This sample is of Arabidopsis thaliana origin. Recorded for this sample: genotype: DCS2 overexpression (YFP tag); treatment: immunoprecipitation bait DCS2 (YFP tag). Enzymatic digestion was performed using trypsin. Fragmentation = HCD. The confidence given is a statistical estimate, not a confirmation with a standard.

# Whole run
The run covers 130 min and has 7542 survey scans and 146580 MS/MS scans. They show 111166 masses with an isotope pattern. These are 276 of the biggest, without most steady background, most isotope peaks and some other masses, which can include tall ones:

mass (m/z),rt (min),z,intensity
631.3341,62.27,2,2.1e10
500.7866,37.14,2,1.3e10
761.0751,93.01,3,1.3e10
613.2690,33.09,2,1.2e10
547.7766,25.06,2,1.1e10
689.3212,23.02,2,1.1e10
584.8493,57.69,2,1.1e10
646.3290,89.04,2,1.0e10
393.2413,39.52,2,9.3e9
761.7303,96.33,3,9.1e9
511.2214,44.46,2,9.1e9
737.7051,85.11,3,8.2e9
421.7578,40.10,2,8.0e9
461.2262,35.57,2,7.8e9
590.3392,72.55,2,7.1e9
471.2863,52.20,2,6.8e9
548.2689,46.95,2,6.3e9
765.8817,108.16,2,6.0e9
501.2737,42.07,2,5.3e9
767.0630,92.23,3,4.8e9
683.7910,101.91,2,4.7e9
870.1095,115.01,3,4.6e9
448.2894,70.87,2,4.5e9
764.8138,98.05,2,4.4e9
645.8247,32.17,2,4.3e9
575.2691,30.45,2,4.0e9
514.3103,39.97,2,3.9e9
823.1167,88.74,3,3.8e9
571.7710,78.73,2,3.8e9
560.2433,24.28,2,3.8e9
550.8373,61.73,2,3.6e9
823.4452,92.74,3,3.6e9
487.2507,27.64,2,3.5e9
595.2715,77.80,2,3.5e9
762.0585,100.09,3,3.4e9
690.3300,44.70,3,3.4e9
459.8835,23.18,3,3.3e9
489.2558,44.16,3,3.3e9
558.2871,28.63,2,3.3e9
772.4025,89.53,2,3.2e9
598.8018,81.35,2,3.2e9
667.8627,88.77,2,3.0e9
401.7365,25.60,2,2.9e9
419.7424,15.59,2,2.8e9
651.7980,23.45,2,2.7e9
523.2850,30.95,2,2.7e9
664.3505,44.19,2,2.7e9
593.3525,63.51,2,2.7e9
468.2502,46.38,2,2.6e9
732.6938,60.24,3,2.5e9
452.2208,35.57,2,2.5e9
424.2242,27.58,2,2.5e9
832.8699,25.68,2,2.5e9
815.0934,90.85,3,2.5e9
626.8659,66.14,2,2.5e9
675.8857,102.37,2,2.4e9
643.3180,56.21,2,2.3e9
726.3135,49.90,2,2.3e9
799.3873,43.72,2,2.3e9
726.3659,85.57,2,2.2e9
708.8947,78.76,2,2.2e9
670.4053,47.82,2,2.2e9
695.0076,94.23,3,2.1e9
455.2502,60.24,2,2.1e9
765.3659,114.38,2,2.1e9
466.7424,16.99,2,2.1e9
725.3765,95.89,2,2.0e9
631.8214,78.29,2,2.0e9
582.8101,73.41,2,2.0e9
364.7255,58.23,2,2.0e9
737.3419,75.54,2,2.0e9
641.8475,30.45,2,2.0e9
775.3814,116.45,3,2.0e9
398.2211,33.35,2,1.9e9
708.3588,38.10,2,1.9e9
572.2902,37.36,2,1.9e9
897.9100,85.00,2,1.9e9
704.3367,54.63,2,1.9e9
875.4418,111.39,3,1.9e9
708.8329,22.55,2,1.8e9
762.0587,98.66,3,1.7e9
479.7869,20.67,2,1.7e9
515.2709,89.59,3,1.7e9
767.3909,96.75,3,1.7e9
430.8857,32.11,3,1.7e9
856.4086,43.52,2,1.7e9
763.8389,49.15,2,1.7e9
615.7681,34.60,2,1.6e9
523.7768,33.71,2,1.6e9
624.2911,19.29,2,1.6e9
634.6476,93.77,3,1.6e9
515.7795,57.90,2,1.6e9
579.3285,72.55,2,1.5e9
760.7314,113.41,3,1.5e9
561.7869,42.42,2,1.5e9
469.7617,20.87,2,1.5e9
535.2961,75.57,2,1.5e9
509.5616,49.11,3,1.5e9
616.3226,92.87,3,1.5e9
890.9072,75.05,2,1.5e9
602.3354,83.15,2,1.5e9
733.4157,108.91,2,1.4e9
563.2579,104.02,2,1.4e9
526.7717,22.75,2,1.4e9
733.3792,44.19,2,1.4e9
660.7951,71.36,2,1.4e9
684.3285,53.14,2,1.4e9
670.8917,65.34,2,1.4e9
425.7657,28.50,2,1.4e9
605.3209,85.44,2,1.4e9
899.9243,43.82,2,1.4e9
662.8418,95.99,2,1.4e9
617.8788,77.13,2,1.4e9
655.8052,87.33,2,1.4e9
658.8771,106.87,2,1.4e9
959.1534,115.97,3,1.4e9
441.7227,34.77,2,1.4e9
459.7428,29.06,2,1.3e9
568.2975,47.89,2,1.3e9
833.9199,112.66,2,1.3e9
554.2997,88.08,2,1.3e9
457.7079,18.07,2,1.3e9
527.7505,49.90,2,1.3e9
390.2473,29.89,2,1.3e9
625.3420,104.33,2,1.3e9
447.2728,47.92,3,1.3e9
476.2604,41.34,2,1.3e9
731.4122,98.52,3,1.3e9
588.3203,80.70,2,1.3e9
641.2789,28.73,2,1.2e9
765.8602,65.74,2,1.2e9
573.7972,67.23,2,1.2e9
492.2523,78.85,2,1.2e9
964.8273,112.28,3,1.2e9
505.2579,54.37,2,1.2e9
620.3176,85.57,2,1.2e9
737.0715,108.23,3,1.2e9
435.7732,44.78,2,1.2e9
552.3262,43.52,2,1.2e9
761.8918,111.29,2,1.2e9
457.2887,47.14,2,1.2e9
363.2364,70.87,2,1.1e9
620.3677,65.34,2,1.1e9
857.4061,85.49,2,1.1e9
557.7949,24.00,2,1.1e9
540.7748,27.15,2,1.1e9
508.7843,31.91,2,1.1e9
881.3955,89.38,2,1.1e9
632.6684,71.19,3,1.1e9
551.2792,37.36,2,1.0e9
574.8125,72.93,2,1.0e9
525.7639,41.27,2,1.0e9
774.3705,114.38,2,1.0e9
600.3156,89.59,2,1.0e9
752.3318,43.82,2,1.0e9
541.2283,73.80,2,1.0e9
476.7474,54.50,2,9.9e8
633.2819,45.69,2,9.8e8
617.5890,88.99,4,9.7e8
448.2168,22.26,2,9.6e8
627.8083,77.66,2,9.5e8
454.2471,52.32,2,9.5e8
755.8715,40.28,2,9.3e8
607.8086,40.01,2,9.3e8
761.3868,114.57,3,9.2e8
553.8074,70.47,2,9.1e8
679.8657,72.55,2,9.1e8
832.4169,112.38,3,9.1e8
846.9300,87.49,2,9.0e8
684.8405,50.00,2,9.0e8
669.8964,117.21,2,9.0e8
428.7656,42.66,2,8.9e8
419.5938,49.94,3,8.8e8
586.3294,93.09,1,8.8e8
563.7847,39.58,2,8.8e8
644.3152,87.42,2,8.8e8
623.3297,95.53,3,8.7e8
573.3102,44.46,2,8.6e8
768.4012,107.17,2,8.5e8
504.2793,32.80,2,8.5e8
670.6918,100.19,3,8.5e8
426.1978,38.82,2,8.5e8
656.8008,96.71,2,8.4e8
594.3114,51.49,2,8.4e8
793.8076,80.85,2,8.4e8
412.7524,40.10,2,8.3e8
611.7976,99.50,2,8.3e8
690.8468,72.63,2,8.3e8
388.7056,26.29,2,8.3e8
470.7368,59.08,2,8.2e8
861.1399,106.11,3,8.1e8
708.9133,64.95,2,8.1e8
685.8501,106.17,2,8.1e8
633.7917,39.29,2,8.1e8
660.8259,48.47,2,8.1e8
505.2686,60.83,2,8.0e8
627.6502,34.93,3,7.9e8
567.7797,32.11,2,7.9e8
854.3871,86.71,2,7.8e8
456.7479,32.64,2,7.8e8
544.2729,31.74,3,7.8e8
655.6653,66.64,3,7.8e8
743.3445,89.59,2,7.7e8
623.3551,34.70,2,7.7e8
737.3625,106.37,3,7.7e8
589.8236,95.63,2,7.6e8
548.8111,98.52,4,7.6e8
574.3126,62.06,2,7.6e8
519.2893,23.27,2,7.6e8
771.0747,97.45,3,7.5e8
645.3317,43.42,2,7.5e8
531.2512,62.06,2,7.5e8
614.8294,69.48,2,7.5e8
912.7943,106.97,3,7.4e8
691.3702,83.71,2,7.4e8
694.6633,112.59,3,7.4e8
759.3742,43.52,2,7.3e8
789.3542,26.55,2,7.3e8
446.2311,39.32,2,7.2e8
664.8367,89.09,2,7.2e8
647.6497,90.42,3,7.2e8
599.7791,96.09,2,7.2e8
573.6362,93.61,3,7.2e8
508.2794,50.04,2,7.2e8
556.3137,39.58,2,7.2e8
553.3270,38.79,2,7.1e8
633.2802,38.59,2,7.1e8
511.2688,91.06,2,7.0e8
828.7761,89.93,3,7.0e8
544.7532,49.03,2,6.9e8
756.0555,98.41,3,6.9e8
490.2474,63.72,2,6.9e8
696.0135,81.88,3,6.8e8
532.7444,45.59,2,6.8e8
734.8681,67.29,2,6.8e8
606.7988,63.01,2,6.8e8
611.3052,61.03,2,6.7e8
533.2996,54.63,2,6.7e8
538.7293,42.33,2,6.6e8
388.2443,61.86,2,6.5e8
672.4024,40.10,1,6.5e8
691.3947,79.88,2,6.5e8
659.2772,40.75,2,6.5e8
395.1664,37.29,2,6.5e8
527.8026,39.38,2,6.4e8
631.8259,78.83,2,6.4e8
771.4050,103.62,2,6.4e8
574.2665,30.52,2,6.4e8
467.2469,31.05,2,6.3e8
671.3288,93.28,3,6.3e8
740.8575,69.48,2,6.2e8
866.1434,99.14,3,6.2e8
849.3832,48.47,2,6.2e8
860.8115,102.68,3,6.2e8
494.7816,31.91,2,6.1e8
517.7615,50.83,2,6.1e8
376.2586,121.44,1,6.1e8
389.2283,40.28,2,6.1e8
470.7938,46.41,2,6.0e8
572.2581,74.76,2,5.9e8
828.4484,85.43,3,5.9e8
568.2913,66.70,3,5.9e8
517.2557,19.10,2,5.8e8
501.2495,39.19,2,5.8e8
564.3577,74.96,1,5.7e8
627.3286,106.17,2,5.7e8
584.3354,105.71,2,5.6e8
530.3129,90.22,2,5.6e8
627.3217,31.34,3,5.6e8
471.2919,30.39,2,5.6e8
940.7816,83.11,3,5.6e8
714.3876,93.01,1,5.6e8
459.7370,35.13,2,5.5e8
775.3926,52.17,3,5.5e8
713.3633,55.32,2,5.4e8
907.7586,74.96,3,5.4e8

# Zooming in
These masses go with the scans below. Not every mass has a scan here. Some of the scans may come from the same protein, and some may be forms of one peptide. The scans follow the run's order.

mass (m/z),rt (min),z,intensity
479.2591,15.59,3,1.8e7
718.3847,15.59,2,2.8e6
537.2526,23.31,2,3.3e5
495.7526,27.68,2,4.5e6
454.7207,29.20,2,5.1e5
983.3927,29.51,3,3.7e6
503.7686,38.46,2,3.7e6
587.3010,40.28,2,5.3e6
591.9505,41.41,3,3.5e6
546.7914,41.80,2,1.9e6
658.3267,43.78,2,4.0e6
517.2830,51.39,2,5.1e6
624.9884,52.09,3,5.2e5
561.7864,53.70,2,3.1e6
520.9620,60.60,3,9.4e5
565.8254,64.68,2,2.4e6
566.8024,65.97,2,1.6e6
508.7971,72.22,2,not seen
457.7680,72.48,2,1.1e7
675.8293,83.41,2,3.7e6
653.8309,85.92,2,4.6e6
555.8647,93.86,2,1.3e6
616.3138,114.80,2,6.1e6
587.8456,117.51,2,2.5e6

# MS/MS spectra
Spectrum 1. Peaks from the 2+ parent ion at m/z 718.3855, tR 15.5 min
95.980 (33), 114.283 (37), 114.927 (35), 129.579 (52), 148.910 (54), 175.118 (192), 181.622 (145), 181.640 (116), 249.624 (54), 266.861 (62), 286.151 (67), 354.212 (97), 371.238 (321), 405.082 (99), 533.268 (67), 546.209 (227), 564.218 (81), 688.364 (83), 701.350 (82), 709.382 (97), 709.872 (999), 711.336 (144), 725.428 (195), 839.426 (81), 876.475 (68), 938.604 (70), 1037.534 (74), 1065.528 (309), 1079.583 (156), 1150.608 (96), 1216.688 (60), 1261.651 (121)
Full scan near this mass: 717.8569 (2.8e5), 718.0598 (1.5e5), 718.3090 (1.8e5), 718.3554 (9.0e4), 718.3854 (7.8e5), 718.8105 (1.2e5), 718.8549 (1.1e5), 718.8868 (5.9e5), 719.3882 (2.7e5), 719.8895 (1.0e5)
Assigned peaks: 175.118 (y1), 371.238 (y3), 725.428 (y6), 1079.583 (y10), 1150.608 (y11), 286.151 (b2), 711.336 (b7), 839.426 (b8), 1065.528 (b10), 533.268 (b10++), 1261.651 (b12), 354.212 (y3-NH3), 1037.534 (a10), 709.382 (precursor-H2O++), 709.872 (precursor-NH3++)
Match: REAPAGEKPEPVR (confidence 99%)

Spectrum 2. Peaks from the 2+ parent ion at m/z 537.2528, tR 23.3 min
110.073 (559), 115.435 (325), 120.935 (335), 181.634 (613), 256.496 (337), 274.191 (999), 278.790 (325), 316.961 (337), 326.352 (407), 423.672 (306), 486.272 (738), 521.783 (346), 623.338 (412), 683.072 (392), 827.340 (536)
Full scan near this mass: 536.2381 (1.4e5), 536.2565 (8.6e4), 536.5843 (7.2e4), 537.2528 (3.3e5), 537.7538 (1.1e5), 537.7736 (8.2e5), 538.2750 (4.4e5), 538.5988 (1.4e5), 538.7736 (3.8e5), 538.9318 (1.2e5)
Assigned peaks: 274.191 (y2), 486.272 (y4), 623.338 (y5), 110.073 (immonium H)
Match: SSEFHPDVR (confidence 55%)

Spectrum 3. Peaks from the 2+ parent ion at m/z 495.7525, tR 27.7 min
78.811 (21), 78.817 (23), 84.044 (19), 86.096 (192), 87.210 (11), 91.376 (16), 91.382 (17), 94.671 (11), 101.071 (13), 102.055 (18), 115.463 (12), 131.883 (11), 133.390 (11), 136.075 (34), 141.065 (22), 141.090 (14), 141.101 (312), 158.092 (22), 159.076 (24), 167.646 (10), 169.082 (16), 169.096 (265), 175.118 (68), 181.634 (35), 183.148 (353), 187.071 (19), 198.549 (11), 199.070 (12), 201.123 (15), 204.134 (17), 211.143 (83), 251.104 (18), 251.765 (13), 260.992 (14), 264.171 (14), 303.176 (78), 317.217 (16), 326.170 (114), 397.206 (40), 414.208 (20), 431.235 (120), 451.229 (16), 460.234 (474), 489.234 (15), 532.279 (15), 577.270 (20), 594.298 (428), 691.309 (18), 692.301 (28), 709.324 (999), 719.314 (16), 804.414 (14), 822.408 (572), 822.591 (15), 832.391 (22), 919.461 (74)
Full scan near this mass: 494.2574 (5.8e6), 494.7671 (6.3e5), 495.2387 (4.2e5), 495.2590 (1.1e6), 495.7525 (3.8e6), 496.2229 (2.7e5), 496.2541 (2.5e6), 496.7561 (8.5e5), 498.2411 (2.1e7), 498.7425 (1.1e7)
Assigned peaks: 175.118 (y1), 303.176 (y3), 431.235 (y4), 594.298 (y5), 709.324 (y6), 822.408 (y7), 919.461 (y8), 460.234 (y8++), 169.096 (b2), 397.206 (b4), 158.092 (y1-NH3), 414.208 (y4-NH3), 577.270 (y5-NH3), 691.309 (y6-H2O), 692.301 (y6-NH3), 451.229 (y8-H2O++), 264.171 (b3-H2O), 141.101 (a2), 183.148 (int. PI-CO), 211.143 (int. PI), 326.170 (int. PID), 489.234 (int. PIDY), 84.044 (immonium Q-NH3), 86.096 (immonium L/I), 101.071 (immonium Q), 136.075 (immonium Y)
Match: APIDYQGAR (confidence 99%)

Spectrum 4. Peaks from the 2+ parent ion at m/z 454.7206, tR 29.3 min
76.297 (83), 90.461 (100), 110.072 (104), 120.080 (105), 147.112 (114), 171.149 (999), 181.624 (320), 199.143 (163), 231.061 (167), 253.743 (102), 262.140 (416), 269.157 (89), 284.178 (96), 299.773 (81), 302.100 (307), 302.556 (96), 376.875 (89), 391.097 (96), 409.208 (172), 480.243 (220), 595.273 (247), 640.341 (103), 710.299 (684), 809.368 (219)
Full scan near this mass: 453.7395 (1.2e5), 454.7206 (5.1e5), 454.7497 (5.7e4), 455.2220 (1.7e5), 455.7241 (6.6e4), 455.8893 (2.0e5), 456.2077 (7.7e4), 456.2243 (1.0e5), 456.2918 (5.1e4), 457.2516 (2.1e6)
Assigned peaks: 147.112 (y1), 262.140 (y2), 409.208 (y3), 480.243 (y4), 595.273 (y5), 710.299 (y6), 809.368 (y7), 199.143 (b2), 171.149 (a2), 231.061 (int. DD), 302.100 (int. DDA), 120.080 (immonium F)
Match: VVDDAFDK (confidence 99%)

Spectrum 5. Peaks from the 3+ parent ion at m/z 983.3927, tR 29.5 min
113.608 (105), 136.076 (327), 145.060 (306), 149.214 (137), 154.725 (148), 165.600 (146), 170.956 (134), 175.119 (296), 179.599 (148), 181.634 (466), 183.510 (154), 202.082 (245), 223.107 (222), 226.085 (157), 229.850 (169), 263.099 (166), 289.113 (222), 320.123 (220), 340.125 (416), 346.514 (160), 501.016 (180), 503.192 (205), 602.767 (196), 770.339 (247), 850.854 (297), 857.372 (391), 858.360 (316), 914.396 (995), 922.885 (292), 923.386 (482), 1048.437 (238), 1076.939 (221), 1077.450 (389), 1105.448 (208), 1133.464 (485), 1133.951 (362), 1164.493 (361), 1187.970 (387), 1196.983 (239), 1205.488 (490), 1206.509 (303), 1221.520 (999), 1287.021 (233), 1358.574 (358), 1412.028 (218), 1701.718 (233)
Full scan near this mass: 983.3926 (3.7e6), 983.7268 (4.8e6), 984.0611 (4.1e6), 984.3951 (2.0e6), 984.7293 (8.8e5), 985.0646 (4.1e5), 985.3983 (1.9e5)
Assigned peaks: no ion series assigned
Match: no confident match

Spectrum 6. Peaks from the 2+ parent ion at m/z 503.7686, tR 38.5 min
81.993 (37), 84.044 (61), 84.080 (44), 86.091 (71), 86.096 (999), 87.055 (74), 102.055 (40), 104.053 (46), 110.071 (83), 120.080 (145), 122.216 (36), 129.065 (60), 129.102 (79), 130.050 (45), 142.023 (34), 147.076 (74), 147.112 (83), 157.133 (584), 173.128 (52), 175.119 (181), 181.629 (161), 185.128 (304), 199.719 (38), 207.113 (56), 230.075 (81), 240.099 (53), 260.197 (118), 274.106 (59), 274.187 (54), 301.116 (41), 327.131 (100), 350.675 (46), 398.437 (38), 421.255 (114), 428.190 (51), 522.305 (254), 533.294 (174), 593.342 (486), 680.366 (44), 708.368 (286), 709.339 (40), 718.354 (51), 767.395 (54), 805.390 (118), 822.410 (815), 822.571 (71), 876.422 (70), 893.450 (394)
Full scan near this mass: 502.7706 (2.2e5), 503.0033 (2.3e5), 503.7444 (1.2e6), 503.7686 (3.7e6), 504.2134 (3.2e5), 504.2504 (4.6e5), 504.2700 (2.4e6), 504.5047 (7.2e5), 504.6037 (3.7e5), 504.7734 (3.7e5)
Assigned peaks: 175.119 (y1), 274.187 (y2), 421.255 (y3), 522.305 (y4), 593.342 (y5), 708.368 (y6), 822.410 (y7), 893.450 (y8), 185.128 (b2), 805.390 (y7-NH3), 876.422 (y8-NH3), 157.133 (a2), 230.075 (int. ND), 301.116 (int. AND), 86.096 (immonium L/I), 87.055 (immonium N), 120.080 (immonium F)
Match: LANDATFVR (confidence 99%)

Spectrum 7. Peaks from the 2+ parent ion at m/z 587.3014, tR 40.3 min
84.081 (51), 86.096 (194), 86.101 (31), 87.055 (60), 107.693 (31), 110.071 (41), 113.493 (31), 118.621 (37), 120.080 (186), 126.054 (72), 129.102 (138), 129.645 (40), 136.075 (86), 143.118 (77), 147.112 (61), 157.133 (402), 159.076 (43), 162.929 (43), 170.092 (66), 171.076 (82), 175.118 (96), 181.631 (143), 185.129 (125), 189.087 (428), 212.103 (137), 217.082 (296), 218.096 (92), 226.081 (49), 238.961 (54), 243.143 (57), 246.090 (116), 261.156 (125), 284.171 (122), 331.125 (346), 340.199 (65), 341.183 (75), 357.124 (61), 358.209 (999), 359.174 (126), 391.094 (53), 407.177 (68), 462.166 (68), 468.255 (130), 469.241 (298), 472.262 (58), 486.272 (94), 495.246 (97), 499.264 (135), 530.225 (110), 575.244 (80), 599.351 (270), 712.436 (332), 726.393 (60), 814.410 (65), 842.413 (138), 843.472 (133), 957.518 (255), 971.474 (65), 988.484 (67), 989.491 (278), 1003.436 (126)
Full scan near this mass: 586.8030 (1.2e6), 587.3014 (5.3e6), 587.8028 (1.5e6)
Assigned peaks: 147.112 (y1), 261.156 (y2), 358.209 (y3), 486.272 (y4), 599.351 (y5), 712.436 (y6), 843.472 (y7), 957.518 (y8), 217.082 (b2), 331.125 (b3), 462.166 (b4), 575.244 (b5), 129.102 (y1-H2O), 243.143 (y2-H2O), 340.199 (y3-H2O), 341.183 (y3-NH3), 468.255 (y4-H2O), 469.241 (y4-NH3), 189.087 (a2), 212.103 (int. PN), 218.096 (int. NM-CO), 246.090 (int. NM), 359.174 (int. NML), 472.262 (int. NMLL), 84.081 (immonium K-NH3), 86.096 (immonium L/I), 87.055 (immonium N)
Match: SENMLLQPNK (confidence 99%)

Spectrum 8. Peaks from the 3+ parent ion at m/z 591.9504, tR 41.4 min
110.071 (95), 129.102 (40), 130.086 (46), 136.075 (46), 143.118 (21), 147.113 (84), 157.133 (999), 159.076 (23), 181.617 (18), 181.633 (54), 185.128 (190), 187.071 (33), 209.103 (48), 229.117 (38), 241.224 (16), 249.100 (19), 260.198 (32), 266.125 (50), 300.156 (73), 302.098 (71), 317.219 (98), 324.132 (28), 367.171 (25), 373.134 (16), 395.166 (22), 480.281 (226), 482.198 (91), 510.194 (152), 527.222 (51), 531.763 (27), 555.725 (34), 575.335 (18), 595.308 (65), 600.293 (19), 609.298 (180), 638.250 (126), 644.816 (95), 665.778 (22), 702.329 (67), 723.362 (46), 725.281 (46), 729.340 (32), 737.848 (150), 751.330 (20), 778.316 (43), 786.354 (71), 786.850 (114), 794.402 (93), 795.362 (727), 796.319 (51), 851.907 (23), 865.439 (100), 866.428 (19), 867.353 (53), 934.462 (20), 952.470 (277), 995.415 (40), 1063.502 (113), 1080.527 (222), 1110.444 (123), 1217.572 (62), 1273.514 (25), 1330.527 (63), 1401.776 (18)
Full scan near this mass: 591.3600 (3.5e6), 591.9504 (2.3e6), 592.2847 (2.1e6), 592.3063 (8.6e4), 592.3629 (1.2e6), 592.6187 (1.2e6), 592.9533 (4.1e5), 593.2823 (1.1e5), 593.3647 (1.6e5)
Assigned peaks: 147.113 (y1), 260.198 (y2), 317.219 (y3), 480.281 (y4), 595.308 (y5), 723.362 (y6), 794.402 (y7), 865.439 (y8), 952.470 (y9), 1080.527 (y10), 609.298 (y11++), 644.816 (y12++), 702.329 (y13++), 737.848 (y14++), 795.362 (y15++), 851.907 (y16++), 185.128 (b2), 300.156 (b3), 129.102 (y1-H2O), 130.086 (y1-NH3), 934.462 (y9-H2O), 1063.502 (y10-NH3), 531.763 (y10-H2O++), 600.293 (y11-H2O++), 729.340 (y14-NH3++), 786.354 (y15-H2O++), 786.850 (y15-NH3++), 157.133 (a2), 159.076 (int. SA), 187.071 (int. DA), 209.103 (int. AH), 229.117 (int. ID), 266.125 (int. HQ), 302.098 (int. DAD), 324.132 (int. DAH), 373.134 (int. DADA), 395.166 (int. ADAH), 110.071 (immonium H), 136.075 (immonium Y)
Match: AIDADAHQSAAQDYGIK (confidence 99%)

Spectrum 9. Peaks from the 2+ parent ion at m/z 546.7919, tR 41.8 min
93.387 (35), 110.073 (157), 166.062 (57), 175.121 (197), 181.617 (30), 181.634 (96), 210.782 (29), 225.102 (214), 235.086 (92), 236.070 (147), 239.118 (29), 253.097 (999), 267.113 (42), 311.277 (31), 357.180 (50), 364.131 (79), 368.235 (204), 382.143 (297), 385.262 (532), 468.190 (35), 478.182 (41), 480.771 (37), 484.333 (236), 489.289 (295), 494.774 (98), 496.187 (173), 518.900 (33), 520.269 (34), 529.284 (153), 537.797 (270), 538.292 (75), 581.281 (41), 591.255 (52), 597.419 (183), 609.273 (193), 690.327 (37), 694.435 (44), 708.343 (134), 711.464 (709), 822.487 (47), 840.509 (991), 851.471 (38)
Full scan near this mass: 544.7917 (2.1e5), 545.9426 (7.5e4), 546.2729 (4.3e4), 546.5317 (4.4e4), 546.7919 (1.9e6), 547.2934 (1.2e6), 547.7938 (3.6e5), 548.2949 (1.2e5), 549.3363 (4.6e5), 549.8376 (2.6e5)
Assigned peaks: 175.121 (y1), 385.262 (y3), 484.333 (y4), 597.419 (y5), 711.464 (y6), 840.509 (y7), 489.289 (y8++), 253.097 (b2), 382.143 (b3), 496.187 (b4), 609.273 (b5), 708.343 (b6), 368.235 (y3-NH3), 694.435 (y6-NH3), 480.771 (y8-NH3++), 235.086 (b2-H2O), 364.131 (b3-H2O), 690.327 (b6-H2O), 225.102 (a2), 468.190 (a4), 581.281 (a5), 537.797 (precursor-H2O++), 538.292 (precursor-NH3++), 239.118 (int. HE-CO), 267.113 (int. HE), 110.073 (immonium H)
Match: DHENLVPLR (confidence 99%)

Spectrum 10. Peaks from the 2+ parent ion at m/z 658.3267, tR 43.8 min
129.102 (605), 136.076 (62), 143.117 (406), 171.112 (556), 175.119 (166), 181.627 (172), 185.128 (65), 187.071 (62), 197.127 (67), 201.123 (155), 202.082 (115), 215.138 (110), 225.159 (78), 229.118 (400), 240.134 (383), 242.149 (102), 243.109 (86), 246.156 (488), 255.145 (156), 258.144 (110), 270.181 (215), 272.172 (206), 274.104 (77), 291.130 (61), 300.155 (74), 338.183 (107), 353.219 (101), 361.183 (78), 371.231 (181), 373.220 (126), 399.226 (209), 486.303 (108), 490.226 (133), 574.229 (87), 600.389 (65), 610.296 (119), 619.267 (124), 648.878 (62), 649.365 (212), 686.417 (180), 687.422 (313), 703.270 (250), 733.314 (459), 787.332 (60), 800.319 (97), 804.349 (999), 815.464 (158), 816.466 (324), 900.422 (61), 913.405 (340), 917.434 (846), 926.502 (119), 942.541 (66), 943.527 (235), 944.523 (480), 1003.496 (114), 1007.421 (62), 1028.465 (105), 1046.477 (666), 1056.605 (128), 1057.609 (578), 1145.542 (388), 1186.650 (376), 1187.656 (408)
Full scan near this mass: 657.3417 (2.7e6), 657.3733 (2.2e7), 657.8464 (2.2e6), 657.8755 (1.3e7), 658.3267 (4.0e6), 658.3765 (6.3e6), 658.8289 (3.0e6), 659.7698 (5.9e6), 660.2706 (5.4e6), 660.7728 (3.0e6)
Assigned peaks: 175.119 (y1), 246.156 (y2), 361.183 (y3), 490.226 (y4), 619.267 (y5), 733.314 (y6), 804.349 (y7), 917.434 (y8), 1046.477 (y9), 1145.542 (y10), 171.112 (b2), 270.181 (b3), 399.226 (b4), 1028.465 (y9-H2O), 143.117 (a2), 185.128 (int. LA), 187.071 (int. DA), 201.123 (int. VE-CO), 229.118 (int. VE)
Match: AVVELANEEDAR (confidence 99%)
Another precursor seems to contribute: KEIQESLLTPR (2+, m/z 657.37): 258.144 (b2), 272.172 (y2), 371.231 (b3), 373.220 (y3), 486.303 (y4), 686.417 (y6), 815.464 (y7), 943.527 (y8), 1056.605 (y9)

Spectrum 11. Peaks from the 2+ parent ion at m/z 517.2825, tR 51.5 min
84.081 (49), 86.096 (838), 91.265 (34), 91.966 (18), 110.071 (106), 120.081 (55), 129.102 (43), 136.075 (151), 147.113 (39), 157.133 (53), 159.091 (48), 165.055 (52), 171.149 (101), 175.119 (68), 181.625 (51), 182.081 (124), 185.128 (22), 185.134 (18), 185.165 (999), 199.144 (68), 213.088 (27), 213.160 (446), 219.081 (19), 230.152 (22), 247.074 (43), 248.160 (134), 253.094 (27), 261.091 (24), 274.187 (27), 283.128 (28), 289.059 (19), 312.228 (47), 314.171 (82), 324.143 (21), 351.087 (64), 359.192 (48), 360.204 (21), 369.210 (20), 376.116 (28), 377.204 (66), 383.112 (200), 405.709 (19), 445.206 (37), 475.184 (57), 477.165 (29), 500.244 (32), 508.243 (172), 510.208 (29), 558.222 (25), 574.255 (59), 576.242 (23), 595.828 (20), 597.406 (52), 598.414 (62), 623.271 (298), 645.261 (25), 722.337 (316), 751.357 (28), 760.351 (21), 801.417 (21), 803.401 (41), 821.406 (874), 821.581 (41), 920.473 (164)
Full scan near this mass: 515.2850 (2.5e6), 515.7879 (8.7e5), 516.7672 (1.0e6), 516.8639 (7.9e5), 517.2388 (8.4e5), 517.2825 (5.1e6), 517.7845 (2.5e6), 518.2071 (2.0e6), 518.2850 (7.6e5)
Assigned peaks: 147.113 (y1), 248.160 (y2), 377.204 (y3), 508.243 (y4), 623.271 (y5), 722.337 (y6), 821.406 (y7), 920.473 (y8), 213.160 (b2), 312.228 (b3), 129.102 (y1-H2O), 230.152 (y2-H2O), 359.192 (y3-H2O), 803.401 (y7-H2O), 185.165 (a2), 171.149 (int. VV-CO), 199.144 (int. VV), 219.081 (int. DM-CO), 247.074 (int. DM), 261.091 (int. ME), 314.171 (int. VVD), 376.116 (int. DME), 475.184 (int. VDME), 477.165 (int. DMET), 84.081 (immonium K-NH3), 86.096 (immonium L/I)
Match: IVVVDMETK (confidence 99%)

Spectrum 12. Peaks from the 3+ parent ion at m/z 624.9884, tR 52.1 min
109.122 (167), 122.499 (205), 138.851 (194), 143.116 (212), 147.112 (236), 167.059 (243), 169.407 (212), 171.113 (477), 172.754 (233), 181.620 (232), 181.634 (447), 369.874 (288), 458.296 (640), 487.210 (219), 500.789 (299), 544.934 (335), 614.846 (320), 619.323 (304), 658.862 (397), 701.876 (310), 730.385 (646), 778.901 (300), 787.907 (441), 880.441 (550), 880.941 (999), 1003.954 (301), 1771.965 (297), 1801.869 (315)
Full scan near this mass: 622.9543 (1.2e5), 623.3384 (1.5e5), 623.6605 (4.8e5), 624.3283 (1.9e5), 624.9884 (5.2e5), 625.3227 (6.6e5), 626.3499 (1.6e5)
Assigned peaks: 147.112 (y1), 458.296 (y4), 500.789 (y9++), 614.846 (y11++), 701.876 (y13++), 730.385 (y14++), 880.441 (y17++), 171.113 (b2), 778.901 (y15-NH3++), 143.116 (a2), 619.323 (precursor-NH3+++), 880.941 (y17++ M+1)
Match: LGENGSSLDVGEKEPTIK (confidence 90%)

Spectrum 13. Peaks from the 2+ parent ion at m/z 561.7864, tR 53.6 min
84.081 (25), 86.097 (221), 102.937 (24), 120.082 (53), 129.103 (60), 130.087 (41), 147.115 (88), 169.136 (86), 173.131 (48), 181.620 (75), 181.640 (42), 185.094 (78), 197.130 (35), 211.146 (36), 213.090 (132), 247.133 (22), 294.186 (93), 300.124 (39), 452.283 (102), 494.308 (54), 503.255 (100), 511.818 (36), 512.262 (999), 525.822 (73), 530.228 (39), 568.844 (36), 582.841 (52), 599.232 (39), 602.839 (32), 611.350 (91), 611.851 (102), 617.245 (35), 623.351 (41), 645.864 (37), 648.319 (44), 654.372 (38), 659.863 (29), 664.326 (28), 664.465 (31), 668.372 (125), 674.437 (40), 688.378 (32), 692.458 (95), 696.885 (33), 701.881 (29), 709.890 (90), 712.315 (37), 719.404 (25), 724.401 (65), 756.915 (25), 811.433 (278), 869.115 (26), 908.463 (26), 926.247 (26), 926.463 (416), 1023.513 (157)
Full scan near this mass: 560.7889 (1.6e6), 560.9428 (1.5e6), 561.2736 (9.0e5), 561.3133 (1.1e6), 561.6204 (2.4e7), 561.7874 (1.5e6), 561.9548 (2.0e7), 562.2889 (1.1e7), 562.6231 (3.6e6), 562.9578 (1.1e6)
Assigned peaks: 147.115 (y1), 294.186 (y2), 494.308 (y4), 623.351 (y5), 724.401 (y6), 811.433 (y7), 926.463 (y8), 1023.513 (y9), 512.262 (y9++), 197.130 (b2), 129.103 (y1-H2O), 130.087 (y1-NH3), 503.255 (y9-H2O++), 169.136 (a2), 185.094 (int. PD-CO), 213.090 (int. PD), 300.124 (int. PDS), 84.081 (immonium K-NH3), 86.097 (immonium L/I), 120.082 (immonium F)
Match: VPDSTESIFK (confidence 99%)

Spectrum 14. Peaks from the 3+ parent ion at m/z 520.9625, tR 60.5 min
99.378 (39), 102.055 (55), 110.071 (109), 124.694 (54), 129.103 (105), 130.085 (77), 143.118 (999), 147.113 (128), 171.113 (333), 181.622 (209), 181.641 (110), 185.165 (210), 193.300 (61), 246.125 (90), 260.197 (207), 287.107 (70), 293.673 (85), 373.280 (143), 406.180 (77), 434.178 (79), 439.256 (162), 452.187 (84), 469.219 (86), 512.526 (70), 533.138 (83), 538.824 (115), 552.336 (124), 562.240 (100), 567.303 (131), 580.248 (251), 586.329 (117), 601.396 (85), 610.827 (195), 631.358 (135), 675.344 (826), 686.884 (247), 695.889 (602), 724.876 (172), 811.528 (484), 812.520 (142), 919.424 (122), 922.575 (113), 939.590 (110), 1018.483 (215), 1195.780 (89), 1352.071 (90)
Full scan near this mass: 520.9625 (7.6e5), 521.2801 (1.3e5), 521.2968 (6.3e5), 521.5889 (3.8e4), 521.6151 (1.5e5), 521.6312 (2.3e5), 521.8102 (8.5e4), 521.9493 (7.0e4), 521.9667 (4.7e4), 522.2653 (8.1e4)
Assigned peaks: 147.113 (y1), 260.197 (y2), 373.280 (y3), 601.396 (y5), 811.528 (y7), 939.590 (y8), 538.824 (y9++), 695.889 (y12++), 171.113 (b2), 129.103 (y1-H2O), 130.085 (y1-NH3), 686.884 (y12-H2O++), 143.118 (a2), 439.256 (int. PIEV), 452.187 (int. ENAH), 552.336 (int. PIEVI), 102.055 (immonium E), 110.071 (immonium H)
Match: AVENAHQPIEVILK (confidence 99%)

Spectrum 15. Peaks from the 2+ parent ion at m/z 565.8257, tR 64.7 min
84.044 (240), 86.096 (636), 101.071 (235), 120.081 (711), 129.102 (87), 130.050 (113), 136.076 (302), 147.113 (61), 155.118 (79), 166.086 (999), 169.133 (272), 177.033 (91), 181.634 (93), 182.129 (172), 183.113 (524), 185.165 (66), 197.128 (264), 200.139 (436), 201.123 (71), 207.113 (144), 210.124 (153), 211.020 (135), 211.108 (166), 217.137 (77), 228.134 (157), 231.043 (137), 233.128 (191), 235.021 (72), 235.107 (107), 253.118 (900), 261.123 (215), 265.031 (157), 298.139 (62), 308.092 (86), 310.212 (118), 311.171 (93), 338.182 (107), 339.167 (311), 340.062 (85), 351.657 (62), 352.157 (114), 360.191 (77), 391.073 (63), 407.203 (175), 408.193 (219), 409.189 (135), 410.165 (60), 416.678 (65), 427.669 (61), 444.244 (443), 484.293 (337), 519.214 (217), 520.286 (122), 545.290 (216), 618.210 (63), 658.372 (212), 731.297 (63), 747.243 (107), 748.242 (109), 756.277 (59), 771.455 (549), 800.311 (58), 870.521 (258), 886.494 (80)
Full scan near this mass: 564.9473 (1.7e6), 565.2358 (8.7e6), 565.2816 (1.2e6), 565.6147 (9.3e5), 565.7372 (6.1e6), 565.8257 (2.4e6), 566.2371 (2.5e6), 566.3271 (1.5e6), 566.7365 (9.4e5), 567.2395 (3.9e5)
Assigned peaks: 147.113 (y1), 444.244 (y4), 545.290 (y5), 658.372 (y6), 771.455 (y7), 870.521 (y8), 484.293 (y9++), 261.123 (b2), 360.191 (b3), 129.102 (y1-H2O), 233.128 (a2), 298.139 (int. PAE), 310.212 (int. PVL), 84.044 (immonium E-H2O), 86.096 (immonium L/I), 136.076 (immonium Y)
Match: YPVLLTPAEK (confidence 99%)

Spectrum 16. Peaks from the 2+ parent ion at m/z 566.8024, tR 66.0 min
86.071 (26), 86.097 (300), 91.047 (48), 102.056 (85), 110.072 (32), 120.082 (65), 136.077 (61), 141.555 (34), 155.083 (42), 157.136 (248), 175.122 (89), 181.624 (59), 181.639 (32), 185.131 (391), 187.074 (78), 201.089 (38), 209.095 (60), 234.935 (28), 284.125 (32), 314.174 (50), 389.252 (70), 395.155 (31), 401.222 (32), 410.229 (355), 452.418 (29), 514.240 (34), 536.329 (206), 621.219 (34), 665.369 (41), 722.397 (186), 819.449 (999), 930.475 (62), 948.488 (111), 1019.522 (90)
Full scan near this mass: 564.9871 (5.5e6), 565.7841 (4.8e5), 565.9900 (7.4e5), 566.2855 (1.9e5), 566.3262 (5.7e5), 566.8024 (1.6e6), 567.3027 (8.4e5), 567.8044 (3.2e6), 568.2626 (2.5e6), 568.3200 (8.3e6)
Assigned peaks: 175.122 (y1), 389.252 (y3), 536.329 (y4), 665.369 (y5), 722.397 (y6), 819.449 (y7), 410.229 (y7++), 948.488 (y8), 1019.522 (y9), 185.131 (b2), 314.174 (b3), 401.222 (y7-H2O++), 930.475 (y8-H2O), 157.136 (a2), 155.083 (int. PG), 187.074 (int. GE), 201.089 (int. AE), 284.125 (int. EPG), 86.097 (immonium L/I), 102.056 (immonium E), 120.082 (immonium F)
Match: LAEPGEFTLR (confidence 99%)

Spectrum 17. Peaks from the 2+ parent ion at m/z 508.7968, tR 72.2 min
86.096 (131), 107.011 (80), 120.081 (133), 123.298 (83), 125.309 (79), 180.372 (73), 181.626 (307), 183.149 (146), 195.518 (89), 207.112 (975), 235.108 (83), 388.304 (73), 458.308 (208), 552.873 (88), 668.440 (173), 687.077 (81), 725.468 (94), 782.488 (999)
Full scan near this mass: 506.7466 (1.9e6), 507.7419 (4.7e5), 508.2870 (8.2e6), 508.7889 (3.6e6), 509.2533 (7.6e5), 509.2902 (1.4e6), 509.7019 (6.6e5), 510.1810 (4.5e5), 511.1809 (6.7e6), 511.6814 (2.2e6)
Assigned peaks: 458.308 (y4), 668.440 (y6), 725.468 (y7), 782.488 (y8), 235.108 (b2), 207.112 (a2), 86.096 (immonium L/I), 120.081 (immonium F)
Match: SFGGPIAVIR (confidence 90%)

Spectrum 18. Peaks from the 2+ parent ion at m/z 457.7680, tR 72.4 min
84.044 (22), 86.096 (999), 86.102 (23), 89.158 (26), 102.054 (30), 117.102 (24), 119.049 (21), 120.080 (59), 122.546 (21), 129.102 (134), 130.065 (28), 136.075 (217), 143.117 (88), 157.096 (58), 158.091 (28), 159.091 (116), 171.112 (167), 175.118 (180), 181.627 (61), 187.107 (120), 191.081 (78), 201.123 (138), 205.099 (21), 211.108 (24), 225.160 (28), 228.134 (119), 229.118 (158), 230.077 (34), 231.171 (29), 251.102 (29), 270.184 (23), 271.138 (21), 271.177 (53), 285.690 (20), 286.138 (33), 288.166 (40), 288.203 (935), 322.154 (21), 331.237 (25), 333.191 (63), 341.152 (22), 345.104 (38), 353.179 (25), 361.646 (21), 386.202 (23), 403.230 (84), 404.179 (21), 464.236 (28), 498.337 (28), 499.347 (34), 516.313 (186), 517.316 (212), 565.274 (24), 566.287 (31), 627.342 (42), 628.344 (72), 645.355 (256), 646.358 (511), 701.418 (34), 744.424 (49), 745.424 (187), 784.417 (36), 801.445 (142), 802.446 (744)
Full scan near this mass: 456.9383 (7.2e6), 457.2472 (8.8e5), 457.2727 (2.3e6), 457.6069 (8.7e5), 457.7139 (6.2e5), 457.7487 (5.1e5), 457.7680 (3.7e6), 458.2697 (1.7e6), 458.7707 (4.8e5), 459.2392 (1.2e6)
Assigned peaks: 175.118 (y1), 288.203 (y2), 403.230 (y3), 516.313 (y4), 645.355 (y5), 744.424 (y6), 801.445 (y7), 171.112 (b2), 270.184 (b3), 158.091 (y1-NH3), 271.177 (y2-NH3), 386.202 (y3-NH3), 784.417 (y7-NH3), 143.117 (a2), 129.102 (int. GV-CO), 157.096 (int. GV), 201.123 (int. VE-CO), 211.108 (int. VE-H2O), 229.118 (int. VE), 286.138 (int. GVE), 84.044 (immonium E-H2O), 86.096 (immonium L/I), 102.054 (immonium E)
Match: LGVELDLR (confidence 99%)

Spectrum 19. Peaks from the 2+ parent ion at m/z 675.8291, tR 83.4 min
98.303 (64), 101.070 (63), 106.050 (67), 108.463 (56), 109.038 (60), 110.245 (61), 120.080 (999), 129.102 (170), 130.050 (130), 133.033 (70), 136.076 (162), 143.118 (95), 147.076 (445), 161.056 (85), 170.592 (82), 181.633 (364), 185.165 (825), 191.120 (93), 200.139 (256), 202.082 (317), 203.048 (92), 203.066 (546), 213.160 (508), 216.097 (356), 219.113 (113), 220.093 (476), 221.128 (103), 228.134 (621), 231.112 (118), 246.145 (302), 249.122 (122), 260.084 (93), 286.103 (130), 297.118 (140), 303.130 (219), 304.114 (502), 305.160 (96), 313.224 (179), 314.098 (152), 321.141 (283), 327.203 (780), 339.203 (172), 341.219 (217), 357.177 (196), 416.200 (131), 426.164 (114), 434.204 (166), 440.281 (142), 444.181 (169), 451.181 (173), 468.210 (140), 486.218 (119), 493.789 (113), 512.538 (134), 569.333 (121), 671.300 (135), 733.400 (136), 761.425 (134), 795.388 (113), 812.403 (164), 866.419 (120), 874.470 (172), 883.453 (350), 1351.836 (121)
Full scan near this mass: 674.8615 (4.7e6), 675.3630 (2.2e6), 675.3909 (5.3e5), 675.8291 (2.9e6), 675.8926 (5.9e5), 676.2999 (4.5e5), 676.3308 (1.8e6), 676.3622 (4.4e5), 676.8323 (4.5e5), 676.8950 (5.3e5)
Assigned peaks: 106.050 (y1), 220.093 (y2), 321.141 (y3), 468.210 (y4), 213.160 (b2), 327.203 (b3), 569.333 (b5), 883.453 (b9), 202.082 (y2-H2O), 203.066 (y2-NH3), 303.130 (y3-H2O), 304.114 (y3-NH3), 451.181 (y4-NH3), 795.388 (b8-NH3), 866.419 (b9-NH3), 185.165 (a2), 191.120 (int. AF-CO), 200.139 (int. LN-CO), 216.097 (int. TN), 219.113 (int. AF), 221.128 (int. FT-CO), 228.134 (int. LN), 231.112 (int. FT-H2O), 249.122 (int. FT), 341.219 (int. LNL), 357.177 (int. NLE), 434.204 (int. AFTN), 486.218 (int. NLEE), 120.080 (immonium F)
Match: VLNLEEGGAFTNS (confidence 99%)

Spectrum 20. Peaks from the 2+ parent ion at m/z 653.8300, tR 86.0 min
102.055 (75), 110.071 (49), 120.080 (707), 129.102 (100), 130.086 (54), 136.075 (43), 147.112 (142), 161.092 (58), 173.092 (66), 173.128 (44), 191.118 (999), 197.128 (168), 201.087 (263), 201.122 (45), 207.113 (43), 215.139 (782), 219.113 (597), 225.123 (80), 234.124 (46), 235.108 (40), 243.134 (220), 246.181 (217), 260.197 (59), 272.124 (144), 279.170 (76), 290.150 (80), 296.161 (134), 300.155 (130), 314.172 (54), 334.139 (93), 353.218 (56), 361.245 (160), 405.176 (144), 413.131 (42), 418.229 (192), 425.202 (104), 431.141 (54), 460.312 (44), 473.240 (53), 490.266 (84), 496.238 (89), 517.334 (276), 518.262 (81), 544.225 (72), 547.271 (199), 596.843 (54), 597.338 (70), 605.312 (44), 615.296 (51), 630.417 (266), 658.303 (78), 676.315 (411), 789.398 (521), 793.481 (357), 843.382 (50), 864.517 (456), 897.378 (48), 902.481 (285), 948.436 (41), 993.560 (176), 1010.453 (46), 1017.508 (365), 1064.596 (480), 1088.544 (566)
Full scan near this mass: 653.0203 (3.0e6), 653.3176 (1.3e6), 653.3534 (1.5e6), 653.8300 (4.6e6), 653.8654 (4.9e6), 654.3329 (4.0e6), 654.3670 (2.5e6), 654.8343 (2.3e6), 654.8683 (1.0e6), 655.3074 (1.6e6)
Assigned peaks: 147.112 (y1), 246.181 (y2), 418.229 (y4), 547.271 (y5), 676.315 (y6), 789.398 (y7), 902.481 (y8), 1017.508 (y9), 1088.544 (y10), 219.113 (b2), 290.150 (b3), 405.176 (b4), 518.262 (b5), 129.102 (y1-H2O), 130.086 (y1-NH3), 658.303 (y6-H2O), 191.118 (a2), 490.266 (a5), 215.139 (int. LE-CO), 225.123 (int. LE-H2O), 243.134 (int. LE), 272.124 (int. GDV), 300.155 (int. ADL), 334.139 (int. FAD), 431.141 (int. EEGD), 102.055 (immonium E), 120.080 (immonium F)
Match: AFADLLEEGDVK (confidence 99%)

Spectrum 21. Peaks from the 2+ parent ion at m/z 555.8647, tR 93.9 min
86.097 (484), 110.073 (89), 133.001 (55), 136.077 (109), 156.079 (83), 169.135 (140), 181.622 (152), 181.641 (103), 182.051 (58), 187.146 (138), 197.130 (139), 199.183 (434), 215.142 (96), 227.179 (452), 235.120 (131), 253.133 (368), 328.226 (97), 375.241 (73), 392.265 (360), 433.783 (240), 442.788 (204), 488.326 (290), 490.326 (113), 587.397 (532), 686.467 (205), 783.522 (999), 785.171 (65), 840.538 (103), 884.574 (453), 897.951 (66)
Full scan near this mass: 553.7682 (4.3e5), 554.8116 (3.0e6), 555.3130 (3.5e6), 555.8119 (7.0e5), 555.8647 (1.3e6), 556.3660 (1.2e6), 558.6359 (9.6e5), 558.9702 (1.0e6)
Assigned peaks: 375.241 (y3), 488.326 (y4), 587.397 (y5), 686.467 (y6), 783.522 (y7), 392.265 (y7++), 884.574 (y8), 442.788 (y8++), 227.179 (b2), 328.226 (b3), 433.783 (y8-H2O++), 490.326 (y9-H2O++), 199.183 (a2), 169.135 (int. PV-CO), 187.146 (int. LT-CO), 197.130 (int. PV), 215.142 (int. LT), 86.097 (immonium L/I)
Match: LLTPVVLISR (confidence 99%)

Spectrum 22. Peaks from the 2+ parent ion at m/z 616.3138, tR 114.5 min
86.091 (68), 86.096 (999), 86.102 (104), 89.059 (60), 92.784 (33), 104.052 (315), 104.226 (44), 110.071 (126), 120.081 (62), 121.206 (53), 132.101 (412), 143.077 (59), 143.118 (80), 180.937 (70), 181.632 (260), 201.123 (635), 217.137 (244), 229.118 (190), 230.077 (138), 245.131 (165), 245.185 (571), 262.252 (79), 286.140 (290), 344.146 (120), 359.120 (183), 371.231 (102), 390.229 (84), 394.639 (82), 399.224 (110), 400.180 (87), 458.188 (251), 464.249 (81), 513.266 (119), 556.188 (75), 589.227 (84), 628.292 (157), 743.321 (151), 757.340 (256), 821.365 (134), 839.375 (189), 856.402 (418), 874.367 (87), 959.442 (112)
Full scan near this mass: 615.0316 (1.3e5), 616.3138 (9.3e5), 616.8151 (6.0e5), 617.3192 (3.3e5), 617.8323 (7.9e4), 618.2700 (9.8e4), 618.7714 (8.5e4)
Assigned peaks: 132.101 (y1), 245.185 (y2), 229.118 (b2), 286.140 (b3), 399.224 (b4), 513.266 (b5), 628.292 (b6), 757.340 (b7), 856.402 (b8), 839.375 (b8-NH3), 201.123 (a2), 371.231 (a4), 217.137 (int. ML-CO), 230.077 (int. ND), 245.131 (int. ML), 344.146 (int. DEV), 359.120 (int. NDE), 400.180 (int. GIND), 458.188 (int. NDEV), 86.096 (immonium L/I), 104.052 (immonium M)
Match: DLGINDEVMLL (confidence 99%)

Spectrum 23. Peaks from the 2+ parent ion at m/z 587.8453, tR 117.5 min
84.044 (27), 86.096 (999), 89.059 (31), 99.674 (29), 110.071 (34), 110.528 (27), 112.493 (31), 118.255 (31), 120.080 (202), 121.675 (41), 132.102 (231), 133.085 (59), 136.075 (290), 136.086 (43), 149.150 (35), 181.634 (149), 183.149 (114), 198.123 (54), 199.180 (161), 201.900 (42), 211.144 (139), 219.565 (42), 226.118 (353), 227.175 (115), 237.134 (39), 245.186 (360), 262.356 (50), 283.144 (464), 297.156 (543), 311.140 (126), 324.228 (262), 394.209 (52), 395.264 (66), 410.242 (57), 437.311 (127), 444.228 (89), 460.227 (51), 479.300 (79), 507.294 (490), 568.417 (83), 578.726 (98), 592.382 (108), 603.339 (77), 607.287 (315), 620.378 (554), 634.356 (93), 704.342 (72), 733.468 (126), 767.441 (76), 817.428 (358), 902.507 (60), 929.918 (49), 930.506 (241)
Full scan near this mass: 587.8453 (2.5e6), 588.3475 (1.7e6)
Assigned peaks: 132.102 (y1), 245.186 (y2), 568.417 (y5), 311.140 (b2), 607.287 (b5), 704.342 (b6), 817.428 (b7), 930.506 (b8), 227.175 (y2-H2O), 283.144 (a2), 183.149 (int. PI-CO), 198.123 (int. PQ-CO), 211.144 (int. PI), 226.118 (int. PQ), 297.156 (int. PQA), 324.228 (int. PIL), 394.209 (int. PQAP), 395.264 (int. APIL), 410.242 (int. QAPI), 437.311 (int. PILL), 507.294 (int. PQAPI), 620.378 (int. PQAPIL), 84.044 (immonium Q-NH3), 86.096 (immonium L/I), 120.080 (immonium F), 136.075 (immonium Y)
Match: YFPQAPILLL (confidence 99%)

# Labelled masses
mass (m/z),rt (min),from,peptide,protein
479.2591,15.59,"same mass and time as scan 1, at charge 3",REAPAGEKPEPVR,RPS15D
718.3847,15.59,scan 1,REAPAGEKPEPVR,RPS15D
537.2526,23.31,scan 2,SSEFHPDVR (uncertain),"VIP1 (or a close relative), if the peptide is right"
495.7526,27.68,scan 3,APIDYQGAR,PDIL2-3
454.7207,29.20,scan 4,VVDDAFDK,hypothetical protein (A0A7G2E5H3)
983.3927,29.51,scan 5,unknown,-
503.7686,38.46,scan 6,LANDATFVR,ABCB6 (or a close relative)
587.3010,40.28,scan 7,SENMLLQPNK,hypothetical protein (A0A7G2EX61)
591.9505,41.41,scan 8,AIDADAHQSAAQDYGIK,PDIL2-3
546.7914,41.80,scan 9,DHENLVPLR,RLK902 (or a close relative)
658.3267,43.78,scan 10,AVVELANEEDAR,STA1
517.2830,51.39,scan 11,IVVVDMETK,VCL1
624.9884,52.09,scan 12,LGENGSSLDVGEKEPTIK,ABCB6
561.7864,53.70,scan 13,VPDSTESIFK,VCL1
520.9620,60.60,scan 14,AVENAHQPIEVILK,STA1
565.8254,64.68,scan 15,YPVLLTPAEK,VIP1 (or a close relative)
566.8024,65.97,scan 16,LAEPGEFTLR,hypothetical protein (A0A7G2E5H3)
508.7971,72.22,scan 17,SFGGPIAVIR,VCL1
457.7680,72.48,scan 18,LGVELDLR,PRXIIE
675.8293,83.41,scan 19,VLNLEEGGAFTNS,PRXIIE
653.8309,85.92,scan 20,AFADLLEEGDVK,hypothetical protein (A0A7G2EX61)
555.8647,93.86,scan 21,LLTPVVLISR,VCL1
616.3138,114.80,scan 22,DLGINDEVMLL,PRXIIE
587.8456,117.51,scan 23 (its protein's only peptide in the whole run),YFPQAPILLL,EMB2731 (rests on one peptide)

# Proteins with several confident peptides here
- Scans 3 and 8: 2 peptides of Protein disulfide-isomerase 2-3 (PDIL2-3, O48773). These scans cover residues 85-101 and 114-122 of its 440 residues.
- Scans 4 and 16: 2 peptides of hypothetical protein (AT9943_LOCUS5793, A0A7G2E5H3). These scans cover residues 745-752 and 875-884 of its 1228 residues.
- Scans 6 and 12: 2 peptides of ABC transporter B family member 6 (ABCB6, Q8LPT1). These scans cover residues 724-741 and 941-949 of its 1407 residues. 1 of the peptides could also come from a close relative.
- Scans 7 and 20: 2 peptides of hypothetical protein (AT9943_LOCUS14375, A0A7G2EX61). These scans cover residues 236-245 and 608-619 of its 748 residues.
- Scans 10 and 14: 2 peptides of Protein STABILIZED1 (STA1, Q9ZT71). These scans cover residues 487-498 and 1003-1016 of its 1029 residues.
- Scans 11, 13, 17 and 21: 4 peptides of Protein VACUOLELESS1 (VCL1, Q93VQ0). These scans cover residues 42-51, 264-272, 346-355 and 461-470 of its 858 residues.
- Scans 18, 19 and 22: 3 peptides of Peroxiredoxin-2E, chloroplastic (PRXIIE, Q949U7). These scans cover residues 161-171, 182-189 and 213-225 of its 234 residues.